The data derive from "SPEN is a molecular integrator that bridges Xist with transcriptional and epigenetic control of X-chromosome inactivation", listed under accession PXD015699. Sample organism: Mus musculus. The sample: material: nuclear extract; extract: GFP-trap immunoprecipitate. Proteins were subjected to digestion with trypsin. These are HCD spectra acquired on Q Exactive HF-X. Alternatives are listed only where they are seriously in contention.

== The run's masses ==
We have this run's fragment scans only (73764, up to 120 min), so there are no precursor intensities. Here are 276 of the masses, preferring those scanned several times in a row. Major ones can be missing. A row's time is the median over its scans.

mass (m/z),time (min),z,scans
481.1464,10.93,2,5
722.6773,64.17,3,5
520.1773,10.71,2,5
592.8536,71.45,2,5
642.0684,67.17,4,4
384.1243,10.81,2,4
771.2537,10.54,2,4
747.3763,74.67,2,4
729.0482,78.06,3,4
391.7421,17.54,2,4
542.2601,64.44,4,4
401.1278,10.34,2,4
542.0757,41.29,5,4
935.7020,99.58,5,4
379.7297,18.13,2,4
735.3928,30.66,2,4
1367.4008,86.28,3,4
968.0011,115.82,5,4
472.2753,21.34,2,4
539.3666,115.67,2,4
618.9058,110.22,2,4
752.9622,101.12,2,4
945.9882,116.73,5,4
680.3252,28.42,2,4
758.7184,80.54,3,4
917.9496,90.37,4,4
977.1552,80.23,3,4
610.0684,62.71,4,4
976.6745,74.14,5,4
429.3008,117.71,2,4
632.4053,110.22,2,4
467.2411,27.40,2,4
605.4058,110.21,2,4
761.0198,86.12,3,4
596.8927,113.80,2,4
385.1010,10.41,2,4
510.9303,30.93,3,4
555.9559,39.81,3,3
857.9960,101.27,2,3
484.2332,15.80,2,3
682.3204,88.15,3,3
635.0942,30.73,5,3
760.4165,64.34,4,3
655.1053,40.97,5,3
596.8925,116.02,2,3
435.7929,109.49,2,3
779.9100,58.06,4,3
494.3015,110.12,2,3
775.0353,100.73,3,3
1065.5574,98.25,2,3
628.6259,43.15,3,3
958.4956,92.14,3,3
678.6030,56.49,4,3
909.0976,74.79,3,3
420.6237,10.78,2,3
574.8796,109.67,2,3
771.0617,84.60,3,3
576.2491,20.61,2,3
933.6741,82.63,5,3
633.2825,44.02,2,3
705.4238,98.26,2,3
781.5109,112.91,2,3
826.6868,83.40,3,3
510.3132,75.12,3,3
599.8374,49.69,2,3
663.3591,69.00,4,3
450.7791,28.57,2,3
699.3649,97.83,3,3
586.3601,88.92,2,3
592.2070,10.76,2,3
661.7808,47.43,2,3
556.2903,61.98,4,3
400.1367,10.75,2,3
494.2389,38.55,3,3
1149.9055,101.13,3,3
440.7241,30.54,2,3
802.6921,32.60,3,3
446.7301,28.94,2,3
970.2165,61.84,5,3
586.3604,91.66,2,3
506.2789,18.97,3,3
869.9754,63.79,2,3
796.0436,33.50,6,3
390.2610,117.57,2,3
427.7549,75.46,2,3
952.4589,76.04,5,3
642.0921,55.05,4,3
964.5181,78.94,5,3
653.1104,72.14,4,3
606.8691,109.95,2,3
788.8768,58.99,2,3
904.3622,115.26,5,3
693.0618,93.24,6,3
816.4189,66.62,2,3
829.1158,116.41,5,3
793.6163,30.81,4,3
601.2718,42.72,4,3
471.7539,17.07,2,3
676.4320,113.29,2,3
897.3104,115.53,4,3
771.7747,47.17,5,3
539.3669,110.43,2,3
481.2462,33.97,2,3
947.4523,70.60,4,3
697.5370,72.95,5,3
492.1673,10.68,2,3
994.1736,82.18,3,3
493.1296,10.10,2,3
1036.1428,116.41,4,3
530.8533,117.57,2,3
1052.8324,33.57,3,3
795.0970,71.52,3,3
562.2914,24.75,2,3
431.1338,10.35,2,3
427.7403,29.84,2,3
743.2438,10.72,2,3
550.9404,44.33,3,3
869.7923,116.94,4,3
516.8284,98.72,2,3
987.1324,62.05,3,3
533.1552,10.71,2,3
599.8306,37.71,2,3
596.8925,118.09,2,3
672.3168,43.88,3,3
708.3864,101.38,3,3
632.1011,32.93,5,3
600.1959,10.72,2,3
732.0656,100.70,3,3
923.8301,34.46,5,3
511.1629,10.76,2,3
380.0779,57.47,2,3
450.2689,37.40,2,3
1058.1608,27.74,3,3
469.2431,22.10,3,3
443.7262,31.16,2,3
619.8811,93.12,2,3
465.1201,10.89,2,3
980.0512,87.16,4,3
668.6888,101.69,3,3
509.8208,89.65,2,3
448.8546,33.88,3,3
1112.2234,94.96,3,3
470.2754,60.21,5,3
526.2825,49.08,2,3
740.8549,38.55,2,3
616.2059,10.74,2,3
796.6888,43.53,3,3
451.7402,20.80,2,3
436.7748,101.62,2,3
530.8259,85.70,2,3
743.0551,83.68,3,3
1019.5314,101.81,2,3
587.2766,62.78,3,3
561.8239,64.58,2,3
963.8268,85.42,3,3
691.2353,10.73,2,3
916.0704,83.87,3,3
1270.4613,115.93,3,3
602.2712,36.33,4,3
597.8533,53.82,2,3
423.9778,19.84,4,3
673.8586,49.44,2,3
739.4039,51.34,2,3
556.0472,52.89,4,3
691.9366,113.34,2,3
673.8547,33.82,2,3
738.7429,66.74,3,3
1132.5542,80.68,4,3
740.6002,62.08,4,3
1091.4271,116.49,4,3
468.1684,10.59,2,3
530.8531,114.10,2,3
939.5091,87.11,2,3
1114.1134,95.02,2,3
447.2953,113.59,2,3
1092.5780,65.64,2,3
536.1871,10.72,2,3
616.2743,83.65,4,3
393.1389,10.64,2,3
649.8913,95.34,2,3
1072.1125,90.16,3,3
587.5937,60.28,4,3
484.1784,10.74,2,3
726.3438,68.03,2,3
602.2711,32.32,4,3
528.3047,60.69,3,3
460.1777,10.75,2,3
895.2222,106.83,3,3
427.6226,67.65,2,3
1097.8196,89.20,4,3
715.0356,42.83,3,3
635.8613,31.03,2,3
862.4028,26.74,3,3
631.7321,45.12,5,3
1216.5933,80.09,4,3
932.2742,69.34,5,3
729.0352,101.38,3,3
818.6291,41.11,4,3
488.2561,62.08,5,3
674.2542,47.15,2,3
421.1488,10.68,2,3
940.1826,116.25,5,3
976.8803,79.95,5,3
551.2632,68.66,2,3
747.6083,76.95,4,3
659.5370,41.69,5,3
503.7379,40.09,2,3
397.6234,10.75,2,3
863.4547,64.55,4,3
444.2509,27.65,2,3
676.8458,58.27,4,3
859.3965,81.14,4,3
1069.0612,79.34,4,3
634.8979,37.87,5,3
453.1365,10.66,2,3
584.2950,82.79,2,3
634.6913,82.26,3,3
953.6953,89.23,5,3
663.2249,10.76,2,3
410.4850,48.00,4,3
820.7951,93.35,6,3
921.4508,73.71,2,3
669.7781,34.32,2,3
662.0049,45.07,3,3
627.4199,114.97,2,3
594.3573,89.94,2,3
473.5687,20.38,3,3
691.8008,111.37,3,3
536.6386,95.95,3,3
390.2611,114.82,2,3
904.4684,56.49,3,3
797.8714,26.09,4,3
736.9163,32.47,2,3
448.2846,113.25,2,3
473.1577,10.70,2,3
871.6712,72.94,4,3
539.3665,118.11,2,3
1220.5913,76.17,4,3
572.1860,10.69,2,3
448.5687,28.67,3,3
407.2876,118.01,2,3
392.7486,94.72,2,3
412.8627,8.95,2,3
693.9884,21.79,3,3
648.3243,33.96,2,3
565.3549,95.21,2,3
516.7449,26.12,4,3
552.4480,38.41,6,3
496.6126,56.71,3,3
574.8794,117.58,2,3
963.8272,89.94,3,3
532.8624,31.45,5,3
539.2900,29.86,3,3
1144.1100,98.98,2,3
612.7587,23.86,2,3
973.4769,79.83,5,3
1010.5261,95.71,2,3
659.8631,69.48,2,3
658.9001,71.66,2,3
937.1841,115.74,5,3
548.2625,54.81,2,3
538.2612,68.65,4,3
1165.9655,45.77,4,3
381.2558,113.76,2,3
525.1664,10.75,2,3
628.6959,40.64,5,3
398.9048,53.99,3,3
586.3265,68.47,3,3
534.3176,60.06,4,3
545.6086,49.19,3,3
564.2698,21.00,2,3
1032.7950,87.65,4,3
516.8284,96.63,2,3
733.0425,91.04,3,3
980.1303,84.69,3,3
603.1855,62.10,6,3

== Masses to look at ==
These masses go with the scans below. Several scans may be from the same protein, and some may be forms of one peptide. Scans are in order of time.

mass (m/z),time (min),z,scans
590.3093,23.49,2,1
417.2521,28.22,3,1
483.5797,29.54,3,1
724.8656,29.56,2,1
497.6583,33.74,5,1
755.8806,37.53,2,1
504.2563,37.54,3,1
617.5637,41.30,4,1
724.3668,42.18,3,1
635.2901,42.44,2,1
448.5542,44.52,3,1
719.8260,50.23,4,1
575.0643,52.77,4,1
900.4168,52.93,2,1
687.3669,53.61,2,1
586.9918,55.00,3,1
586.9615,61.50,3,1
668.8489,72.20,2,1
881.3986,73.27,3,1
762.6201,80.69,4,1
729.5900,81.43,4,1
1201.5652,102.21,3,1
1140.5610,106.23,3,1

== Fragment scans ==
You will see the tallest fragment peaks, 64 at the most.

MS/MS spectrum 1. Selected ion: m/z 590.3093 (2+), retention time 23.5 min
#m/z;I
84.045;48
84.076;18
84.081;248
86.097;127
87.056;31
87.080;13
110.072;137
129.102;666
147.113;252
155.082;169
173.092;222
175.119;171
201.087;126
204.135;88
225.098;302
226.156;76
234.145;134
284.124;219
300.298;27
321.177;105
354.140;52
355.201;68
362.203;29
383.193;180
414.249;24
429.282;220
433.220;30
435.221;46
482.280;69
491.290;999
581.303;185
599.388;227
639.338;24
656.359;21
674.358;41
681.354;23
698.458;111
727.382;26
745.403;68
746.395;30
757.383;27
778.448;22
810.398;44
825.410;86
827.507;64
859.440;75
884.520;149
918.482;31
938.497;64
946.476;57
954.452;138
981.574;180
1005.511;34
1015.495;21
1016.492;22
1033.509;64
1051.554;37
Top hit: EFRQLANSSK [0.99]
Ion assignments: imm. E-H2O 84.045; imm. K-NH3 84.081; imm. L/I 86.097; imm. N 87.056; y1-H2O 129.102; y1 147.113; y2 234.145; y3 321.177; b3 433.220; y4 435.221; prec-H2O++ 581.303; b5-H2O 656.359; b5 674.358; b6 745.403; b7 859.440; a8 918.482; b8 946.476; a9 1005.511; b9-H2O 1015.495; b9-H2O 13C 1016.492; b9 1033.509

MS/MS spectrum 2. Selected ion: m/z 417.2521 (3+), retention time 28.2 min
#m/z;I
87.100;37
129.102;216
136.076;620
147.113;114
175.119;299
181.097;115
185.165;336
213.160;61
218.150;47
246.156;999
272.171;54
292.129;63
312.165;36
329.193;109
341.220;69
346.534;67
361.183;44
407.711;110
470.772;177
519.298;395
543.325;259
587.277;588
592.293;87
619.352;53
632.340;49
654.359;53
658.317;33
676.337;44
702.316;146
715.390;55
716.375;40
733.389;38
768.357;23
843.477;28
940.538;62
Top hit: VIPPKEWKPR [0.99]
Ion assignments: y1 175.119; a2 185.165; b2 213.160; y2 272.171; y8+++ 346.534; y7++ 470.772; y8++ 519.298; y5 715.390; y6 843.477; y7 940.538

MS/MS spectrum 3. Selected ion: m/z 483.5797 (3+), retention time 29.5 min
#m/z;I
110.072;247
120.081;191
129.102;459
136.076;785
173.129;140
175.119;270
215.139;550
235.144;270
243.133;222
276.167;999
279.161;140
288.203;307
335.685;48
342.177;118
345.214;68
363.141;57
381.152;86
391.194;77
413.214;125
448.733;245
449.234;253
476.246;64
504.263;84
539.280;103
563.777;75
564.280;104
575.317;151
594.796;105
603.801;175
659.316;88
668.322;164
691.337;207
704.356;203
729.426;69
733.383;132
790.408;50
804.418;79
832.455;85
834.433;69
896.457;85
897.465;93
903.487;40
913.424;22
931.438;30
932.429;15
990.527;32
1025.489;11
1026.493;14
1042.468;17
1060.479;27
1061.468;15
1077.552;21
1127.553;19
Top hit: LEESSAKEALDTR [0.99]
Ion assignments: y1 175.119; a2 215.139; b2 243.133; y2 276.167; y3 391.194; y10++ 539.280; y5 575.317; y11-H2O++ 594.796; y11++ 603.801; y12-H2O++ 659.316; y12++ 668.322; y6 704.356; y7 832.455; y8 903.487; y9 990.527; y10 1077.552

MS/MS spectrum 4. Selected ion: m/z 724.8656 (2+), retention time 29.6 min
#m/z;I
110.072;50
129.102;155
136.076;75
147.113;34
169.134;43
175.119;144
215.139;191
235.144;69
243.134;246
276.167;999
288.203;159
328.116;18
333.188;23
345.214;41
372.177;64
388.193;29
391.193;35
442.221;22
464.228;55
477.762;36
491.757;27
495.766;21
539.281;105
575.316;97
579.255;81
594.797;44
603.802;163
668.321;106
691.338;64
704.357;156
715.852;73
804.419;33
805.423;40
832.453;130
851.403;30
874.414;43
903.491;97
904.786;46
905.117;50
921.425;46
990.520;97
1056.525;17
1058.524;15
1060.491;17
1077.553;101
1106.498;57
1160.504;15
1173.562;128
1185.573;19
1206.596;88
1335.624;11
Same neutral mass as scan 3, at another charge and at about the same time. The peaks in common include scan 3's y6, y7, y8, y9, y10, y10++, y11++ and y12++.
Top hit: LEESSAKEALDTR [0.99]
Ion assignments: y1 175.119; a2 215.139; b2 243.134; y2 276.167; b3 372.177; y3 391.193; b9-H2O++ 464.228; y9++ 495.766; y10++ 539.281; y5 575.316; y11-H2O++ 594.797; y11++ 603.802; y12++ 668.321; y6 704.357; prec-H2O++ 715.852; y7 832.453; b8 874.414; y8 903.491; y9 990.520; y10 1077.553; b11 1173.562; y11 1206.596

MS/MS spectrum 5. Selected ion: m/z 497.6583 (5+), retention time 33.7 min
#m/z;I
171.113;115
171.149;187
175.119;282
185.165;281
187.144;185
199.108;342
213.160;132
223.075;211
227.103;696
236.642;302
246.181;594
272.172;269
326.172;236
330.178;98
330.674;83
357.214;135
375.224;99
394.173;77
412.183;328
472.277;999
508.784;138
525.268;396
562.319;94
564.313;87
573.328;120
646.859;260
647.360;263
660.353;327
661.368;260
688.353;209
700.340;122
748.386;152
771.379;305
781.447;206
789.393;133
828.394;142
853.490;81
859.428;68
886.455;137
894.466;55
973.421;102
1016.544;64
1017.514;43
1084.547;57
Top hit: QGKDIYTIDHTKPTPESTPEVK [0.90]
Ion assignments: internal PT-CO 171.113; internal PT 199.108; internal PE 227.103; y4++ 236.642; y2 246.181; internal PEV 326.172; y3-H2O 357.214; y3 375.224; b4-NH3 412.183; y4 472.277; b5-NH3 525.268; y5 573.328; y6 660.353; y7-H2O 771.379; y7 789.393; y8 886.455; y10 1084.547

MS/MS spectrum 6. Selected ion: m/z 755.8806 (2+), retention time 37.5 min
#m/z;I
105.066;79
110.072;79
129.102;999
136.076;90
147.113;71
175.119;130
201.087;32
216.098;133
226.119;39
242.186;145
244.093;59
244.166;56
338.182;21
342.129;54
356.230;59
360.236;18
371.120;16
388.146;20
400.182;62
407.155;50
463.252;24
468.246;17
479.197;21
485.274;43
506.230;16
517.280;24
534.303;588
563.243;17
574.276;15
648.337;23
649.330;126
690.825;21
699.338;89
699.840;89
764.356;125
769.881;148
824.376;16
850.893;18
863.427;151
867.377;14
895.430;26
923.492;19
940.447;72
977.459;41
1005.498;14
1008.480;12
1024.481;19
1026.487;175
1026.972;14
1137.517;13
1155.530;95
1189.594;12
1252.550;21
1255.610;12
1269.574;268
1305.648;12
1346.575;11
Top hit: LKNEYVDDPVYR [0.99]
Ion assignments: imm. Y 136.076; y1 175.119; internal NE-CO 216.098; b2 242.186; internal NE 244.093; y2 338.182; b3 356.230; internal NEY 407.155; b4-NH3 468.246; b4 485.274; y4-NH3 517.280; y4 534.303; b5 648.337; y5 649.330; y11-NH3++ 690.825; y11++ 699.338; y11++ 13C 699.840; y6 764.356; y7 863.427; b8 977.459; y8-H2O 1008.480; y8 1026.487; y9-H2O 1137.517; y9 1155.530; y10-NH3 1252.550; y10 1269.574

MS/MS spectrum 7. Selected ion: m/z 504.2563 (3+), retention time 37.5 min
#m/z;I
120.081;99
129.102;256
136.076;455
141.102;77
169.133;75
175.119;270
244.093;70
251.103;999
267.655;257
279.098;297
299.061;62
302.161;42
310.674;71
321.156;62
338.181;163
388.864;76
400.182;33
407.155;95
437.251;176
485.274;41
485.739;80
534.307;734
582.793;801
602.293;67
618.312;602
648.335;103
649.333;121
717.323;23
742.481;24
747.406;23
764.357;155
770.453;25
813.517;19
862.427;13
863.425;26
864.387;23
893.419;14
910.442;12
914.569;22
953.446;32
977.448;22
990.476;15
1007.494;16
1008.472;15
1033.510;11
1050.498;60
The same neutral mass as scan 6, at another charge and at about the same time. The peaks in common include scan 6's b5, b8, y1, y2, y4, y5, y6 and y7.
Top hit: LKNEYVDDPVYR [0.99]
Ion assignments: imm. Y 136.076; y1 175.119; y4++ 267.655; y2-NH3 321.156; y2 338.181; internal NEY 407.155; y3 437.251; b4 485.274; y4 534.307; b5 648.335; y5 649.333; b6 747.406; y6 764.357; b7 862.427; y7 863.425; b8 977.448; y8-H2O 1008.472

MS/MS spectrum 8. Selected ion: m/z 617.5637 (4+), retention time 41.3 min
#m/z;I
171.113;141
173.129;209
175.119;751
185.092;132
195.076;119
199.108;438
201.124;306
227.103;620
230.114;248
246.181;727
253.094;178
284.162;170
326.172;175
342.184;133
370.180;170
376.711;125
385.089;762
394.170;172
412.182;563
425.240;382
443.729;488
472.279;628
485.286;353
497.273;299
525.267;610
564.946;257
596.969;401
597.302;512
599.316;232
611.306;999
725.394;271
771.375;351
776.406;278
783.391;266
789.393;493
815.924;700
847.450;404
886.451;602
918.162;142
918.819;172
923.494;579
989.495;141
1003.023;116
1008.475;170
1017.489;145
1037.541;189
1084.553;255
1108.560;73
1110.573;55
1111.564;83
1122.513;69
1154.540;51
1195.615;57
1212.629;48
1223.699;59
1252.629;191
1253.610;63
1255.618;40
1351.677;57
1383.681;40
Compared with scan 5, this peptide measures about 17.03 Da lighter. The peaks in common include that scan's y2, y4, y8 and y10.
Top hit: [Gln->pyro-Glu]-QGKDIYTIDHTKPTPESTPEVK [0.99]
Ion assignments: y2 246.181; internal PEV 326.172; b4-H2O 394.170; b4 412.182; y8++ 443.729; y4 472.279; a5 497.273; b5 525.267; b7-H2O 771.375; y14++ 783.391; y8 886.451; b18-H2O++ 989.495; b9 1017.489; y10 1084.553; b10 1154.540; y11-NH3 1195.615; y11 1212.629; b12 1383.681

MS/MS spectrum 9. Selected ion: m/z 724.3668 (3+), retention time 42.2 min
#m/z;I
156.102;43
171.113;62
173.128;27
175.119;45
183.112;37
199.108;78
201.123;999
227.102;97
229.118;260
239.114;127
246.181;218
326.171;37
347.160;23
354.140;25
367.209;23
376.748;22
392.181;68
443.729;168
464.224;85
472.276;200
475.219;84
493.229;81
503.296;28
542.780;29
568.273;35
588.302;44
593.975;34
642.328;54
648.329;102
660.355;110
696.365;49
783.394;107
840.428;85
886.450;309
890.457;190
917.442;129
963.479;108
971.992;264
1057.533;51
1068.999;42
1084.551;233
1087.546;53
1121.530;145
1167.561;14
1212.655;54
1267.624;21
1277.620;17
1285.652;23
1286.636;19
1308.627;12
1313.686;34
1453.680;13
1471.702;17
Compared with scan 5, this peptide measures about 313.18 Da lighter. Recurring here: that scan's y2, y4, y6, y8 and y10.
Top hit: DIYTIDHTKPTPESTPEVK [0.99]
Ion assignments: internal PT-CO 171.113; internal PT 199.108; a2 201.123; internal PE 227.102; b2 229.118; internal HT 239.114; y2 246.181; internal PEV 326.171; internal DHT 354.140; internal HTK 367.209; b3 392.181; y8++ 443.729; y4 472.276; b4-H2O 475.219; b4 493.229; y10++ 542.780; b5-H2O 588.302; y16+++ 593.975; y17+++ 648.329; y6 660.355; y14++ 783.394; y8 886.450; y16++ 890.457; y17++ 971.992; y10 1084.551; b9 1087.546; b10-NH3 1167.561; y11 1212.655; b11-H2O 1267.624; b11 1285.652; y12 1313.686

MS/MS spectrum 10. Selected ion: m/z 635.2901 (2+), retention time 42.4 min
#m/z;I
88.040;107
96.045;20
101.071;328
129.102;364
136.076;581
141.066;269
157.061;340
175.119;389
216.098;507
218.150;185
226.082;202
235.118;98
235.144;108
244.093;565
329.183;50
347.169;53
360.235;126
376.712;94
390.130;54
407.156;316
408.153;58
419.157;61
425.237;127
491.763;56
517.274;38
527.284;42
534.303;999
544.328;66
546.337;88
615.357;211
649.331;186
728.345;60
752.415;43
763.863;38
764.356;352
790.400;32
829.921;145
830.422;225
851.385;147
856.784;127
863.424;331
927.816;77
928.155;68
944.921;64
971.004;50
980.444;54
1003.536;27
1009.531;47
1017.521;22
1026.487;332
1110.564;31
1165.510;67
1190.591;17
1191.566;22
Relative to scan 6, the neutral mass is about 241.18 Da lighter. Shared peaks include scan 6's y1, y4, y5, y6, y7 and y8. Moved by the same mass: scan 6's b4 to 244.093 (b2 here), b5 to 407.156 (b3 here).
Top hit: NEYVDDPVYR [0.99]
Ion assignments: imm. D 88.040; imm. Y 136.076; y1 175.119; a2 216.098; b2-H2O 226.082; b2 244.093; b3-NH3 390.130; b3 407.156; y4-NH3 517.274; y4 534.303; y5 649.331; y6 764.356; y7 863.424; y8 1026.487

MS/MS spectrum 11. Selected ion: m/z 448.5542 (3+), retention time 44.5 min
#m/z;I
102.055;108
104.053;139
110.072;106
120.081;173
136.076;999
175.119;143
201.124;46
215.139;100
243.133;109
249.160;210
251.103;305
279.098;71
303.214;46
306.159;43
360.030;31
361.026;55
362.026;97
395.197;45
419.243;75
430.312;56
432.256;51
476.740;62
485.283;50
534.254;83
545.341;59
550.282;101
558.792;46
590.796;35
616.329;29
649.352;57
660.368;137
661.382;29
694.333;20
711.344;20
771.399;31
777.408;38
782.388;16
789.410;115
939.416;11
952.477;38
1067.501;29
Top hit: YLDYEDLERK [0.99]
Ion assignments: imm. E 102.055; imm. Y 136.076; a2 249.160; internal DY-CO 251.103; internal DY 279.098; y2 303.214; y3 432.256; y7++ 476.740; y8++ 534.254; y4 545.341; y9++ 590.796; y5 660.368; y6-H2O 771.399; y6 789.410; y7 952.477; y8 1067.501
Probable co-eluting peptide: LEMEMEAARHEHQVMLMR (5+, m/z 449.01): y1 175.119; b2 243.133; y2 306.159; y3 419.243; y4 550.282; y5 649.352; y6 777.408

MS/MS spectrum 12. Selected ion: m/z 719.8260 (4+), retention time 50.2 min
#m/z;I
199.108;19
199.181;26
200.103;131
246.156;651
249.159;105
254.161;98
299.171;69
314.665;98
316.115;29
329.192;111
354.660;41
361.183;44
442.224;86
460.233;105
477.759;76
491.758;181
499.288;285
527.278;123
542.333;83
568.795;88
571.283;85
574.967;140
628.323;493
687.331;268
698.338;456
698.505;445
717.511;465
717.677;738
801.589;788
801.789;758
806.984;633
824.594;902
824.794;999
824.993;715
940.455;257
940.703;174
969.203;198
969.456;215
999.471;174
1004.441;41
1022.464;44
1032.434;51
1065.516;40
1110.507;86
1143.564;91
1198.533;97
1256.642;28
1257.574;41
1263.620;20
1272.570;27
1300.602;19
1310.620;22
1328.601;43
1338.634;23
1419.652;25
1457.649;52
Top hit: RPKPEEDEEFAEFSGEEGANPAMGPR [0.90]
Ion assignments: b2 254.161; y6++ 314.665; y3 329.192; y4-H2O 442.224; y4 460.233; y6 628.323; y10 999.471; y19-NH3++ 1004.441; b18++ 1032.434; b9 1110.507; b10 1257.574; y13 1272.570; b11-H2O 1310.620; b11 1328.601; y14 1419.652; b12 1457.649

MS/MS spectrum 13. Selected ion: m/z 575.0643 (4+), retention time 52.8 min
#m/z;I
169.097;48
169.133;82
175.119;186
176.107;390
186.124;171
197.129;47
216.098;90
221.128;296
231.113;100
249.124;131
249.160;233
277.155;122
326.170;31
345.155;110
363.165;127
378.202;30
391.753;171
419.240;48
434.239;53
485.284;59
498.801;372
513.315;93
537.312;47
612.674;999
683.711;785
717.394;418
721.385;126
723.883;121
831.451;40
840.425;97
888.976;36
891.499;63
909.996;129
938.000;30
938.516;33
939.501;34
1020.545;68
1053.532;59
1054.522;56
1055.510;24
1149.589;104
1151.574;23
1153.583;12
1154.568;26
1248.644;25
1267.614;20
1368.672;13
Top hit: FTNVPERTQIDVDRIPLQR [0.99]
Ion assignments: internal VP-CO 169.133; y1 175.119; internal VP 197.129; internal TN 216.098; a2 221.128; b2-H2O 231.113; b2 249.124; internal VPE 326.170; b3-H2O 345.155; b3 363.165; y6++ 391.753; y8++ 498.801; y4 513.315; y13+++ 537.312; y15+++ 612.674; y17+++ 683.711; y18+++ 717.394; y15-NH3++ 909.996
Probable co-eluting peptide: IYTPVEESSIGKFPR (3+, m/z 574.97): b2 277.155; b3 378.202; y3 419.240; y8 891.499; y9 1020.545; y10 1149.589

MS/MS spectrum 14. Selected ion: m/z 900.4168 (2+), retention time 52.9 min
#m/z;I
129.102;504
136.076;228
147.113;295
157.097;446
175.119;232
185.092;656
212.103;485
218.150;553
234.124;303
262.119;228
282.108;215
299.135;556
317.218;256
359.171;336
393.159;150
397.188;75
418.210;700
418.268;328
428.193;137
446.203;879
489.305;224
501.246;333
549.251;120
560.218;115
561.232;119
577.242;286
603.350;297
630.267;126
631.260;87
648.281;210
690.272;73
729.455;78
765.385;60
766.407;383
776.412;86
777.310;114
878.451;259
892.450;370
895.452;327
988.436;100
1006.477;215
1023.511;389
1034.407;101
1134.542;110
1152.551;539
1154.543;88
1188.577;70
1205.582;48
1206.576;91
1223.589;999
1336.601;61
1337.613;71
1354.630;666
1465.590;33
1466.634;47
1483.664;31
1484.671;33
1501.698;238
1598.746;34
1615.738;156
Top hit: SPNFMAEQEYNATVAK [0.99]
Ion assignments: y1-H2O 129.102; imm. Y 136.076; y1 147.113; a2 157.097; b2 185.092; internal PN 212.103; y2 218.150; internal NF-CO 234.124; internal NF 262.119; b3-NH3 282.108; b3 299.135; y3 317.218; internal PNF 359.171; internal NFM 393.159; a4 418.210; y4 418.268; b4-H2O 428.193; b4 446.203; y5 489.305; a5 549.251; b5-NH3 560.218; b5 577.242; y6 603.350; b6-H2O 630.267; b6-NH3 631.260; b6 648.281; y7 766.407; y8 895.452; y9-NH3 1006.477; y9 1023.511; y10-H2O 1134.542; y10 1152.551; y11-H2O 1205.582; y11 1223.589; y12-NH3 1337.613; y12 1354.630; y13-NH3 1484.671; y13 1501.698; y14 1615.738

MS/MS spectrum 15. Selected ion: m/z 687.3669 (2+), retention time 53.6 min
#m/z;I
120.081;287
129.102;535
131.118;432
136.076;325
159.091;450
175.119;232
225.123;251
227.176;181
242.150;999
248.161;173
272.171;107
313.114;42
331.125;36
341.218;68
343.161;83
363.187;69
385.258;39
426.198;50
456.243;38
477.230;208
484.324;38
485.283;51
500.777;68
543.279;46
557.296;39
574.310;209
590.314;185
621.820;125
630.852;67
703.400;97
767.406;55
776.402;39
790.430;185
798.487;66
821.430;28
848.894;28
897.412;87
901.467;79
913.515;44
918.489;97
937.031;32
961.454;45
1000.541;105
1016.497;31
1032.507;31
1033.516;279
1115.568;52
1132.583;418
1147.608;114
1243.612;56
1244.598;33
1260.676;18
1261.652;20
Top hit: IQVDQSLLNDTK [0.99]
Ion assignments: y1-H2O 129.102; b2-NH3 225.123; b2 242.150; y2 248.161; internal DQS-H2O 313.114; internal DQS 331.125; b3 341.218; internal QVD 343.161; y3 363.187; b4 456.243; y4 477.230; y5 590.314; y11-H2O++ 621.820; y6 703.400; y7 790.430; y8-NH3 901.467; y8 918.489; y9-NH3 1016.497; y9 1033.516; y10-NH3 1115.568; y10 1132.583; y11-NH3 1243.612
Probable co-eluting peptide: LLFSDGEKVIPR (2+, m/z 687.39): y1 175.119; b2 227.176; y2 272.171; y3 385.258; y4 484.324; y7 798.487; y8 913.515; y9 1000.541; y10 1147.608

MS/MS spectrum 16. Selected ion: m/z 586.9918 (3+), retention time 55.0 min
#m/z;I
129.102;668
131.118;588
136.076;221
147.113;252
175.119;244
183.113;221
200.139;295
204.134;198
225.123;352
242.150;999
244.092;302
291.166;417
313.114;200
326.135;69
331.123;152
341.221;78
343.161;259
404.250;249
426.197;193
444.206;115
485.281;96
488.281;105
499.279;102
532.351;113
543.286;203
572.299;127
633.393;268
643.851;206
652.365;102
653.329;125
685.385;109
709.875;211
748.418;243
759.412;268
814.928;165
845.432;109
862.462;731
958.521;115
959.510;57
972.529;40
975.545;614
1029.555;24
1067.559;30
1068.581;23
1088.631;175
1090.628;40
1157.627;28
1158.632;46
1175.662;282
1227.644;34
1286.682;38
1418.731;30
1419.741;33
Compared with scan 15, the neutral mass is about 385.23 Da heavier. The peaks in common include that scan's b2 and b3. Shifted by that mass: that scan's y2 to 633.393 (y6 here), y3 to 748.418 (y7 here), y4 to 862.462 (y8 here), y5 to 975.545 (y9 here), y6 to 1088.631 (y10 here).
Top hit: IQVDQSLLNDTKLSGK [0.99]
Ion assignments: y1-H2O 129.102; y1 147.113; y2 204.134; b2-NH3 225.123; b2 242.150; internal DQ 244.092; y3 291.166; internal DQS-H2O 313.114; internal DQS 331.123; b3 341.221; internal QVD 343.161; y4 404.250; internal DQSL 444.206; y9++ 488.281; y6 633.393; y12-NH3++ 643.851; y12++ 652.365; b6-H2O 653.329; y13++ 709.875; y7 748.418; y14++ 759.412; y15-NH3++ 814.928; y8-NH3 845.432; y8 862.462; y9-NH3 958.521; y9 975.545; y10 1088.631; y11-NH3 1158.632; y11 1175.662; y12-NH3 1286.682

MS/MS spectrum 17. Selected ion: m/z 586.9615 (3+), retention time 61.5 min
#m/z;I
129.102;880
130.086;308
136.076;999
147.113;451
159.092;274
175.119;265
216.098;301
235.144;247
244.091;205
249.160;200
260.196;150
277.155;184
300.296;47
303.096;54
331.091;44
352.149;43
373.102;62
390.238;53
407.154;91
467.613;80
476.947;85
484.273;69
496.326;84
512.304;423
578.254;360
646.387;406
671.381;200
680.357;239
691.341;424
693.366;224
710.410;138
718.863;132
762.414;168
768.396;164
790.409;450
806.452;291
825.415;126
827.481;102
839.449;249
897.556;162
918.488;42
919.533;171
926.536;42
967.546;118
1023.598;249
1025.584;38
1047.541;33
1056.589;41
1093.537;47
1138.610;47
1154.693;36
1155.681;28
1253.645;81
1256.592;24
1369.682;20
Compared with scan 10, the neutral mass is about 489.30 Da heavier. The peaks in common include scan 10's b2 and b3. Shifted by that mass: scan 10's y4 to 1023.598 (y8 here), y5 to 1138.610 (y9 here), y6 to 1253.645 (y10 here).
Top hit: NEYVDDPVYRTFLK [0.99]
Ion assignments: y1-H2O 129.102; y1-NH3 130.086; imm. Y 136.076; y1 147.113; a2 216.098; b2 244.091; y2 260.196; y3-NH3 390.238; b3 407.154; y8++ 512.304; y6 827.481; y7 926.536; y8 1023.598; y9 1138.610; y10 1253.645
Probable co-eluting peptide: RYEEIVKEVSTYIK (3+, m/z 586.32): b4 578.254; b5 691.341; y6 710.410; b6 790.409; y7 839.449; y8 967.546; b8 1047.541

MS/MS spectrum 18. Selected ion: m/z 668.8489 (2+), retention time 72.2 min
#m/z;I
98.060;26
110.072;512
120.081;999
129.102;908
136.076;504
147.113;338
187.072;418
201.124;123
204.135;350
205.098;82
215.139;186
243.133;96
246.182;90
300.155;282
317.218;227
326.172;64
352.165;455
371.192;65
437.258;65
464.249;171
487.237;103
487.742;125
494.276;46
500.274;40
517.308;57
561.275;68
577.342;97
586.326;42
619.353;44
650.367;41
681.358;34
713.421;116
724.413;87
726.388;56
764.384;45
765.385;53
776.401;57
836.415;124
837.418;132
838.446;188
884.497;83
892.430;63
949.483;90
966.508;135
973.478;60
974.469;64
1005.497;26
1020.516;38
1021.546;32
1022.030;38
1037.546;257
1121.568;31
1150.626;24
Top hit: GEIAQNFLSMVK [0.99]
Ion assignments: imm. F 120.081; y1-H2O 129.102; y1 147.113; b2 187.072; y2 246.182; b3 300.155; b4 371.192; y4 464.249; y5 577.342; y6 724.413; y7 838.446; y8-NH3 949.483; y8 966.508; y9-NH3 1020.516; y9 1037.546; y10 1150.626

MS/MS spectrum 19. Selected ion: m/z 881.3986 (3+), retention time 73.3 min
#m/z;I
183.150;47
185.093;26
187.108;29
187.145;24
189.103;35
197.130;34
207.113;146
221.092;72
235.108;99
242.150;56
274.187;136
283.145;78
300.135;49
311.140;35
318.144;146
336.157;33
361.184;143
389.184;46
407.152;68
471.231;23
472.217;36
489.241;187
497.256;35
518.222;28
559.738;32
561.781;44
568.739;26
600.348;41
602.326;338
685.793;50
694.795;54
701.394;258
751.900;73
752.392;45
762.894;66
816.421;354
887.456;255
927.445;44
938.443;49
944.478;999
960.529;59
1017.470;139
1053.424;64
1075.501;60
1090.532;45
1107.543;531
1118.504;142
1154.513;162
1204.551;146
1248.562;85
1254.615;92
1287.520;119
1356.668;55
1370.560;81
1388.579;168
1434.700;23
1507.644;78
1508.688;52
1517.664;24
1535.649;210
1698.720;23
Top hit: FSTASDMRFEDTFYGADVIQGER [0.99]
Ion assignments: a2 207.113; internal YG 221.092; b2 235.108; internal IQ 242.150; internal FY-CO 283.145; internal FY 311.140; b3-H2O 318.144; b3 336.157; y3 361.184; b4-H2O 389.184; y4-H2O 471.231; y4-NH3 472.217; y4 489.241; y5 602.326; b12-H2O++ 685.793; b12++ 694.795; y6 701.394; y7 816.421; y8 887.456; y9-NH3 927.445; y9 944.478; y17++ 1017.470; y10 1107.543; y19++ 1118.504; y21++ 1204.551; y11 1254.615; b11 1287.520; b12-H2O 1370.560; b12 1388.579; a13 1507.644; b13 1535.649; b14 1698.720

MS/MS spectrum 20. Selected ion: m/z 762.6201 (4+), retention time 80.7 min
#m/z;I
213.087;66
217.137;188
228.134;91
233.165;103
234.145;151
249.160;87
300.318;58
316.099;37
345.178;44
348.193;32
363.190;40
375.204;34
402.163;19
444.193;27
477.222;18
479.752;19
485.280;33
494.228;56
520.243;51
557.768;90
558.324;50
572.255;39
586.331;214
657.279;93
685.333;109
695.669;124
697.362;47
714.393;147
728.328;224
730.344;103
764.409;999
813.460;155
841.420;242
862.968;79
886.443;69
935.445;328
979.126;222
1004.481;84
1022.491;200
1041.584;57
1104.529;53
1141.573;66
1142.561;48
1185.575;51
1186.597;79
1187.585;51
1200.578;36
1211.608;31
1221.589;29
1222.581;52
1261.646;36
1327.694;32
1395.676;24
Top hit: IMTFRPSMEEFREFNKYLAYMESK [0.90]
Ion assignments: a2 217.137; y2 234.145; y3-H2O 345.178; internal YLA 348.193; y3 363.190; y4 494.228; y5 657.279; y6 728.328; y7 841.420; y8 1004.481; b16++ 1022.491; b19-NH3++ 1187.585; b10 1222.581

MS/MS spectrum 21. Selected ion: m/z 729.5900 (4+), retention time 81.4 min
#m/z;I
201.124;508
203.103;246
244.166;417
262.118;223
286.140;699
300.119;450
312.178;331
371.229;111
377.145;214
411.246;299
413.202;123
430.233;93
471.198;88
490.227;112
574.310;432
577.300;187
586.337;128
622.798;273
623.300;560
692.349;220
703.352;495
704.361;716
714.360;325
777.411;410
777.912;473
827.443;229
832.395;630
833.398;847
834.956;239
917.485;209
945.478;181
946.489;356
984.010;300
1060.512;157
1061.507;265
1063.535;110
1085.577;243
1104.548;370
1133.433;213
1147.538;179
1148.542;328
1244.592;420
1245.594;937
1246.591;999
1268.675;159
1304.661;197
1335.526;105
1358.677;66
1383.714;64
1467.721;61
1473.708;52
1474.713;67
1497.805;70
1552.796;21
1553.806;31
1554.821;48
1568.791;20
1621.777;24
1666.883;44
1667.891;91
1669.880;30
Top hit: TTFAWHTEDMDLYSINYLHFGEPK [0.90]
Ion assignments: b2 203.103; y2 244.166; y4-NH3 413.202; y4 430.233; y5 577.300; y6 714.360; y7 827.443; y20+++ 832.395; y9 1104.548; y11 1304.661; b11 1335.526; y12 1467.721
Probable co-eluting peptide: GLDISNVKHVINFDLPSDIEEYVHR (4+, m/z 728.12): b3 286.140; y2 312.178; y3 411.246; y4 574.310; y5 703.352; y7 945.478; y8 1060.512; y9 1147.538; y10 1244.592

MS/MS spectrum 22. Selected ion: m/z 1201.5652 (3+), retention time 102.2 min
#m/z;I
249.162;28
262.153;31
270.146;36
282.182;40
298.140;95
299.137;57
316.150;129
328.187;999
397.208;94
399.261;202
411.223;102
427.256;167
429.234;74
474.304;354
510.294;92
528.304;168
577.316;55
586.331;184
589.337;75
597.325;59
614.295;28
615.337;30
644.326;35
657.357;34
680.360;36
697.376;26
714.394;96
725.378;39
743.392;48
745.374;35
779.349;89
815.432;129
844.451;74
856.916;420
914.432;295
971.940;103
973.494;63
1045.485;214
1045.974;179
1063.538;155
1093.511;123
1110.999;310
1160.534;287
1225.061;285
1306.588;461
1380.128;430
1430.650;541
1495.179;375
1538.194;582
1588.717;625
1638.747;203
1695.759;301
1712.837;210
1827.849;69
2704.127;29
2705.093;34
Top hit: VIDVTSQTFYEVMFDDGSFSRDTFPEDIVSR [0.99]
Ion assignments: y2 262.153; internal DVT-H2O 298.140; internal DVT 316.150; b3 328.187; a4 399.261; b4 427.256; internal IDVT 429.234; y4 474.304; b5-H2O 510.294; b5 528.304; y5 589.337; b6-H2O 597.325; b6 615.337; b7-H2O 725.378; b7 743.392; y7 815.432; b8 844.451; y15++ 856.916; y16++ 914.432; y17++ 971.940; b9-H2O 973.494; y18++ 1045.485; y9 1063.538; y19++ 1110.999; y20++ 1160.534; y21++ 1225.061; y22++ 1306.588; y23++ 1380.128; y24++ 1430.650; y26++ 1538.194; y27++ 1588.717; y29++ 1695.759; y15 1712.837; y16 1827.849

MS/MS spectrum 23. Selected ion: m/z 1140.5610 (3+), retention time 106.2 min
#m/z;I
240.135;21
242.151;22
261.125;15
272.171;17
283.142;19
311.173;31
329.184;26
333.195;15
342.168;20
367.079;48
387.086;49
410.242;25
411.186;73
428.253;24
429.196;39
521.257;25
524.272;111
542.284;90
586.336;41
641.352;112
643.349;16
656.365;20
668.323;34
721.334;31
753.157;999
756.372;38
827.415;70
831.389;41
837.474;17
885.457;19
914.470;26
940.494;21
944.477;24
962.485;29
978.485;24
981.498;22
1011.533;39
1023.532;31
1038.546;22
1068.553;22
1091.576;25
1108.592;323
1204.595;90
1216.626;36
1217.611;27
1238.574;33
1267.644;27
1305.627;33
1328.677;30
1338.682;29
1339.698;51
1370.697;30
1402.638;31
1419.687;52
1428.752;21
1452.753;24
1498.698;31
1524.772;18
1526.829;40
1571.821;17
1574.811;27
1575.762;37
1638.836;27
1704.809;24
Top hit: LNTVLDVVEEECGISIEGVNTPYLYFGMWK with an M+1 precursor [0.90]
Ion assignments: b3-H2O 311.173; b3 329.184; y2 333.195; b4-H2O 410.242; b4 428.253; y4 521.257; b6 656.365; y5 668.323; y6 831.389; b8-NH3 837.474; y7 944.477; y9 1204.595; y11 1419.687; y13 1575.762; y14 1704.809

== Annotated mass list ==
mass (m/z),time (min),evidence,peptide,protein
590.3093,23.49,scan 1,EFRQLANSSK,Kdm4c
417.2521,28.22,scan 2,VIPPKEWKPR,Kdm4c
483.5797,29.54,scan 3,LEESSAKEALDTR,Kdm4c
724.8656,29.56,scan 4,LEESSAKEALDTR,Kdm4c
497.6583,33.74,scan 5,QGKDIYTIDHTKPTPESTPEVK,Kdm4c
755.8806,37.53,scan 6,LKNEYVDDPVYR,Kdm4c
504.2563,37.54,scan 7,LKNEYVDDPVYR,Kdm4c
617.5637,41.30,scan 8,[Gln->pyro-Glu]-QGKDIYTIDHTKPTPESTPEVK,Kdm4c
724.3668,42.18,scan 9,DIYTIDHTKPTPESTPEVK,Kdm4c
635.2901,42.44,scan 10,NEYVDDPVYR,Kdm4c
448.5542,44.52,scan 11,YLDYEDLERK,Kdm4c
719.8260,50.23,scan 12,RPKPEEDEEFAEFSGEEGANPAMGPR,Kdm4c
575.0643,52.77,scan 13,FTNVPERTQIDVDRIPLQR,Kdm4c
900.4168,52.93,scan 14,SPNFMAEQEYNATVAK,Kdm4c
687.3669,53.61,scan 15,IQVDQSLLNDTK,Kdm4c
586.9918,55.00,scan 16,IQVDQSLLNDTKLSGK,Kdm4c
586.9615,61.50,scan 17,NEYVDDPVYRTFLK,Kdm4c
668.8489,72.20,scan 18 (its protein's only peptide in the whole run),GEIAQNFLSMVK,Urb2 (rests on one peptide)
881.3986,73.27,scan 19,FSTASDMRFEDTFYGADVIQGER,Kdm4c
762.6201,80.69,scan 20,IMTFRPSMEEFREFNKYLAYMESK,Kdm4c
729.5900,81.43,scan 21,TTFAWHTEDMDLYSINYLHFGEPK,Kdm4c (or a close relative)
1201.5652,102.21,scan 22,VIDVTSQTFYEVMFDDGSFSRDTFPEDIVSR,Kdm4c
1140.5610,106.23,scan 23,LNTVLDVVEEECGISIEGVNTPYLYFGMWK with an M+1 precursor,Kdm4c

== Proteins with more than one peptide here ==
- Scans 1, 2, 3, 4, 5, 6, 7, 8, 9, 10, 11, 12, 13, 14, 15, 16, 17, 19, 20, 21, 22 and 23: 19 peptides of Lysine-specific demethylase 4C (Kdm4c, Q8VCD7). These scans cover residues 16-39, 49-58, 98-107, 113-122, 155-208, 336-357, 382-407, 424-452, 623-638, 785-803, 897-927, 996-1018 and 1028-1043 of its 1054 residues. 1 of the peptides could also come from a close relative.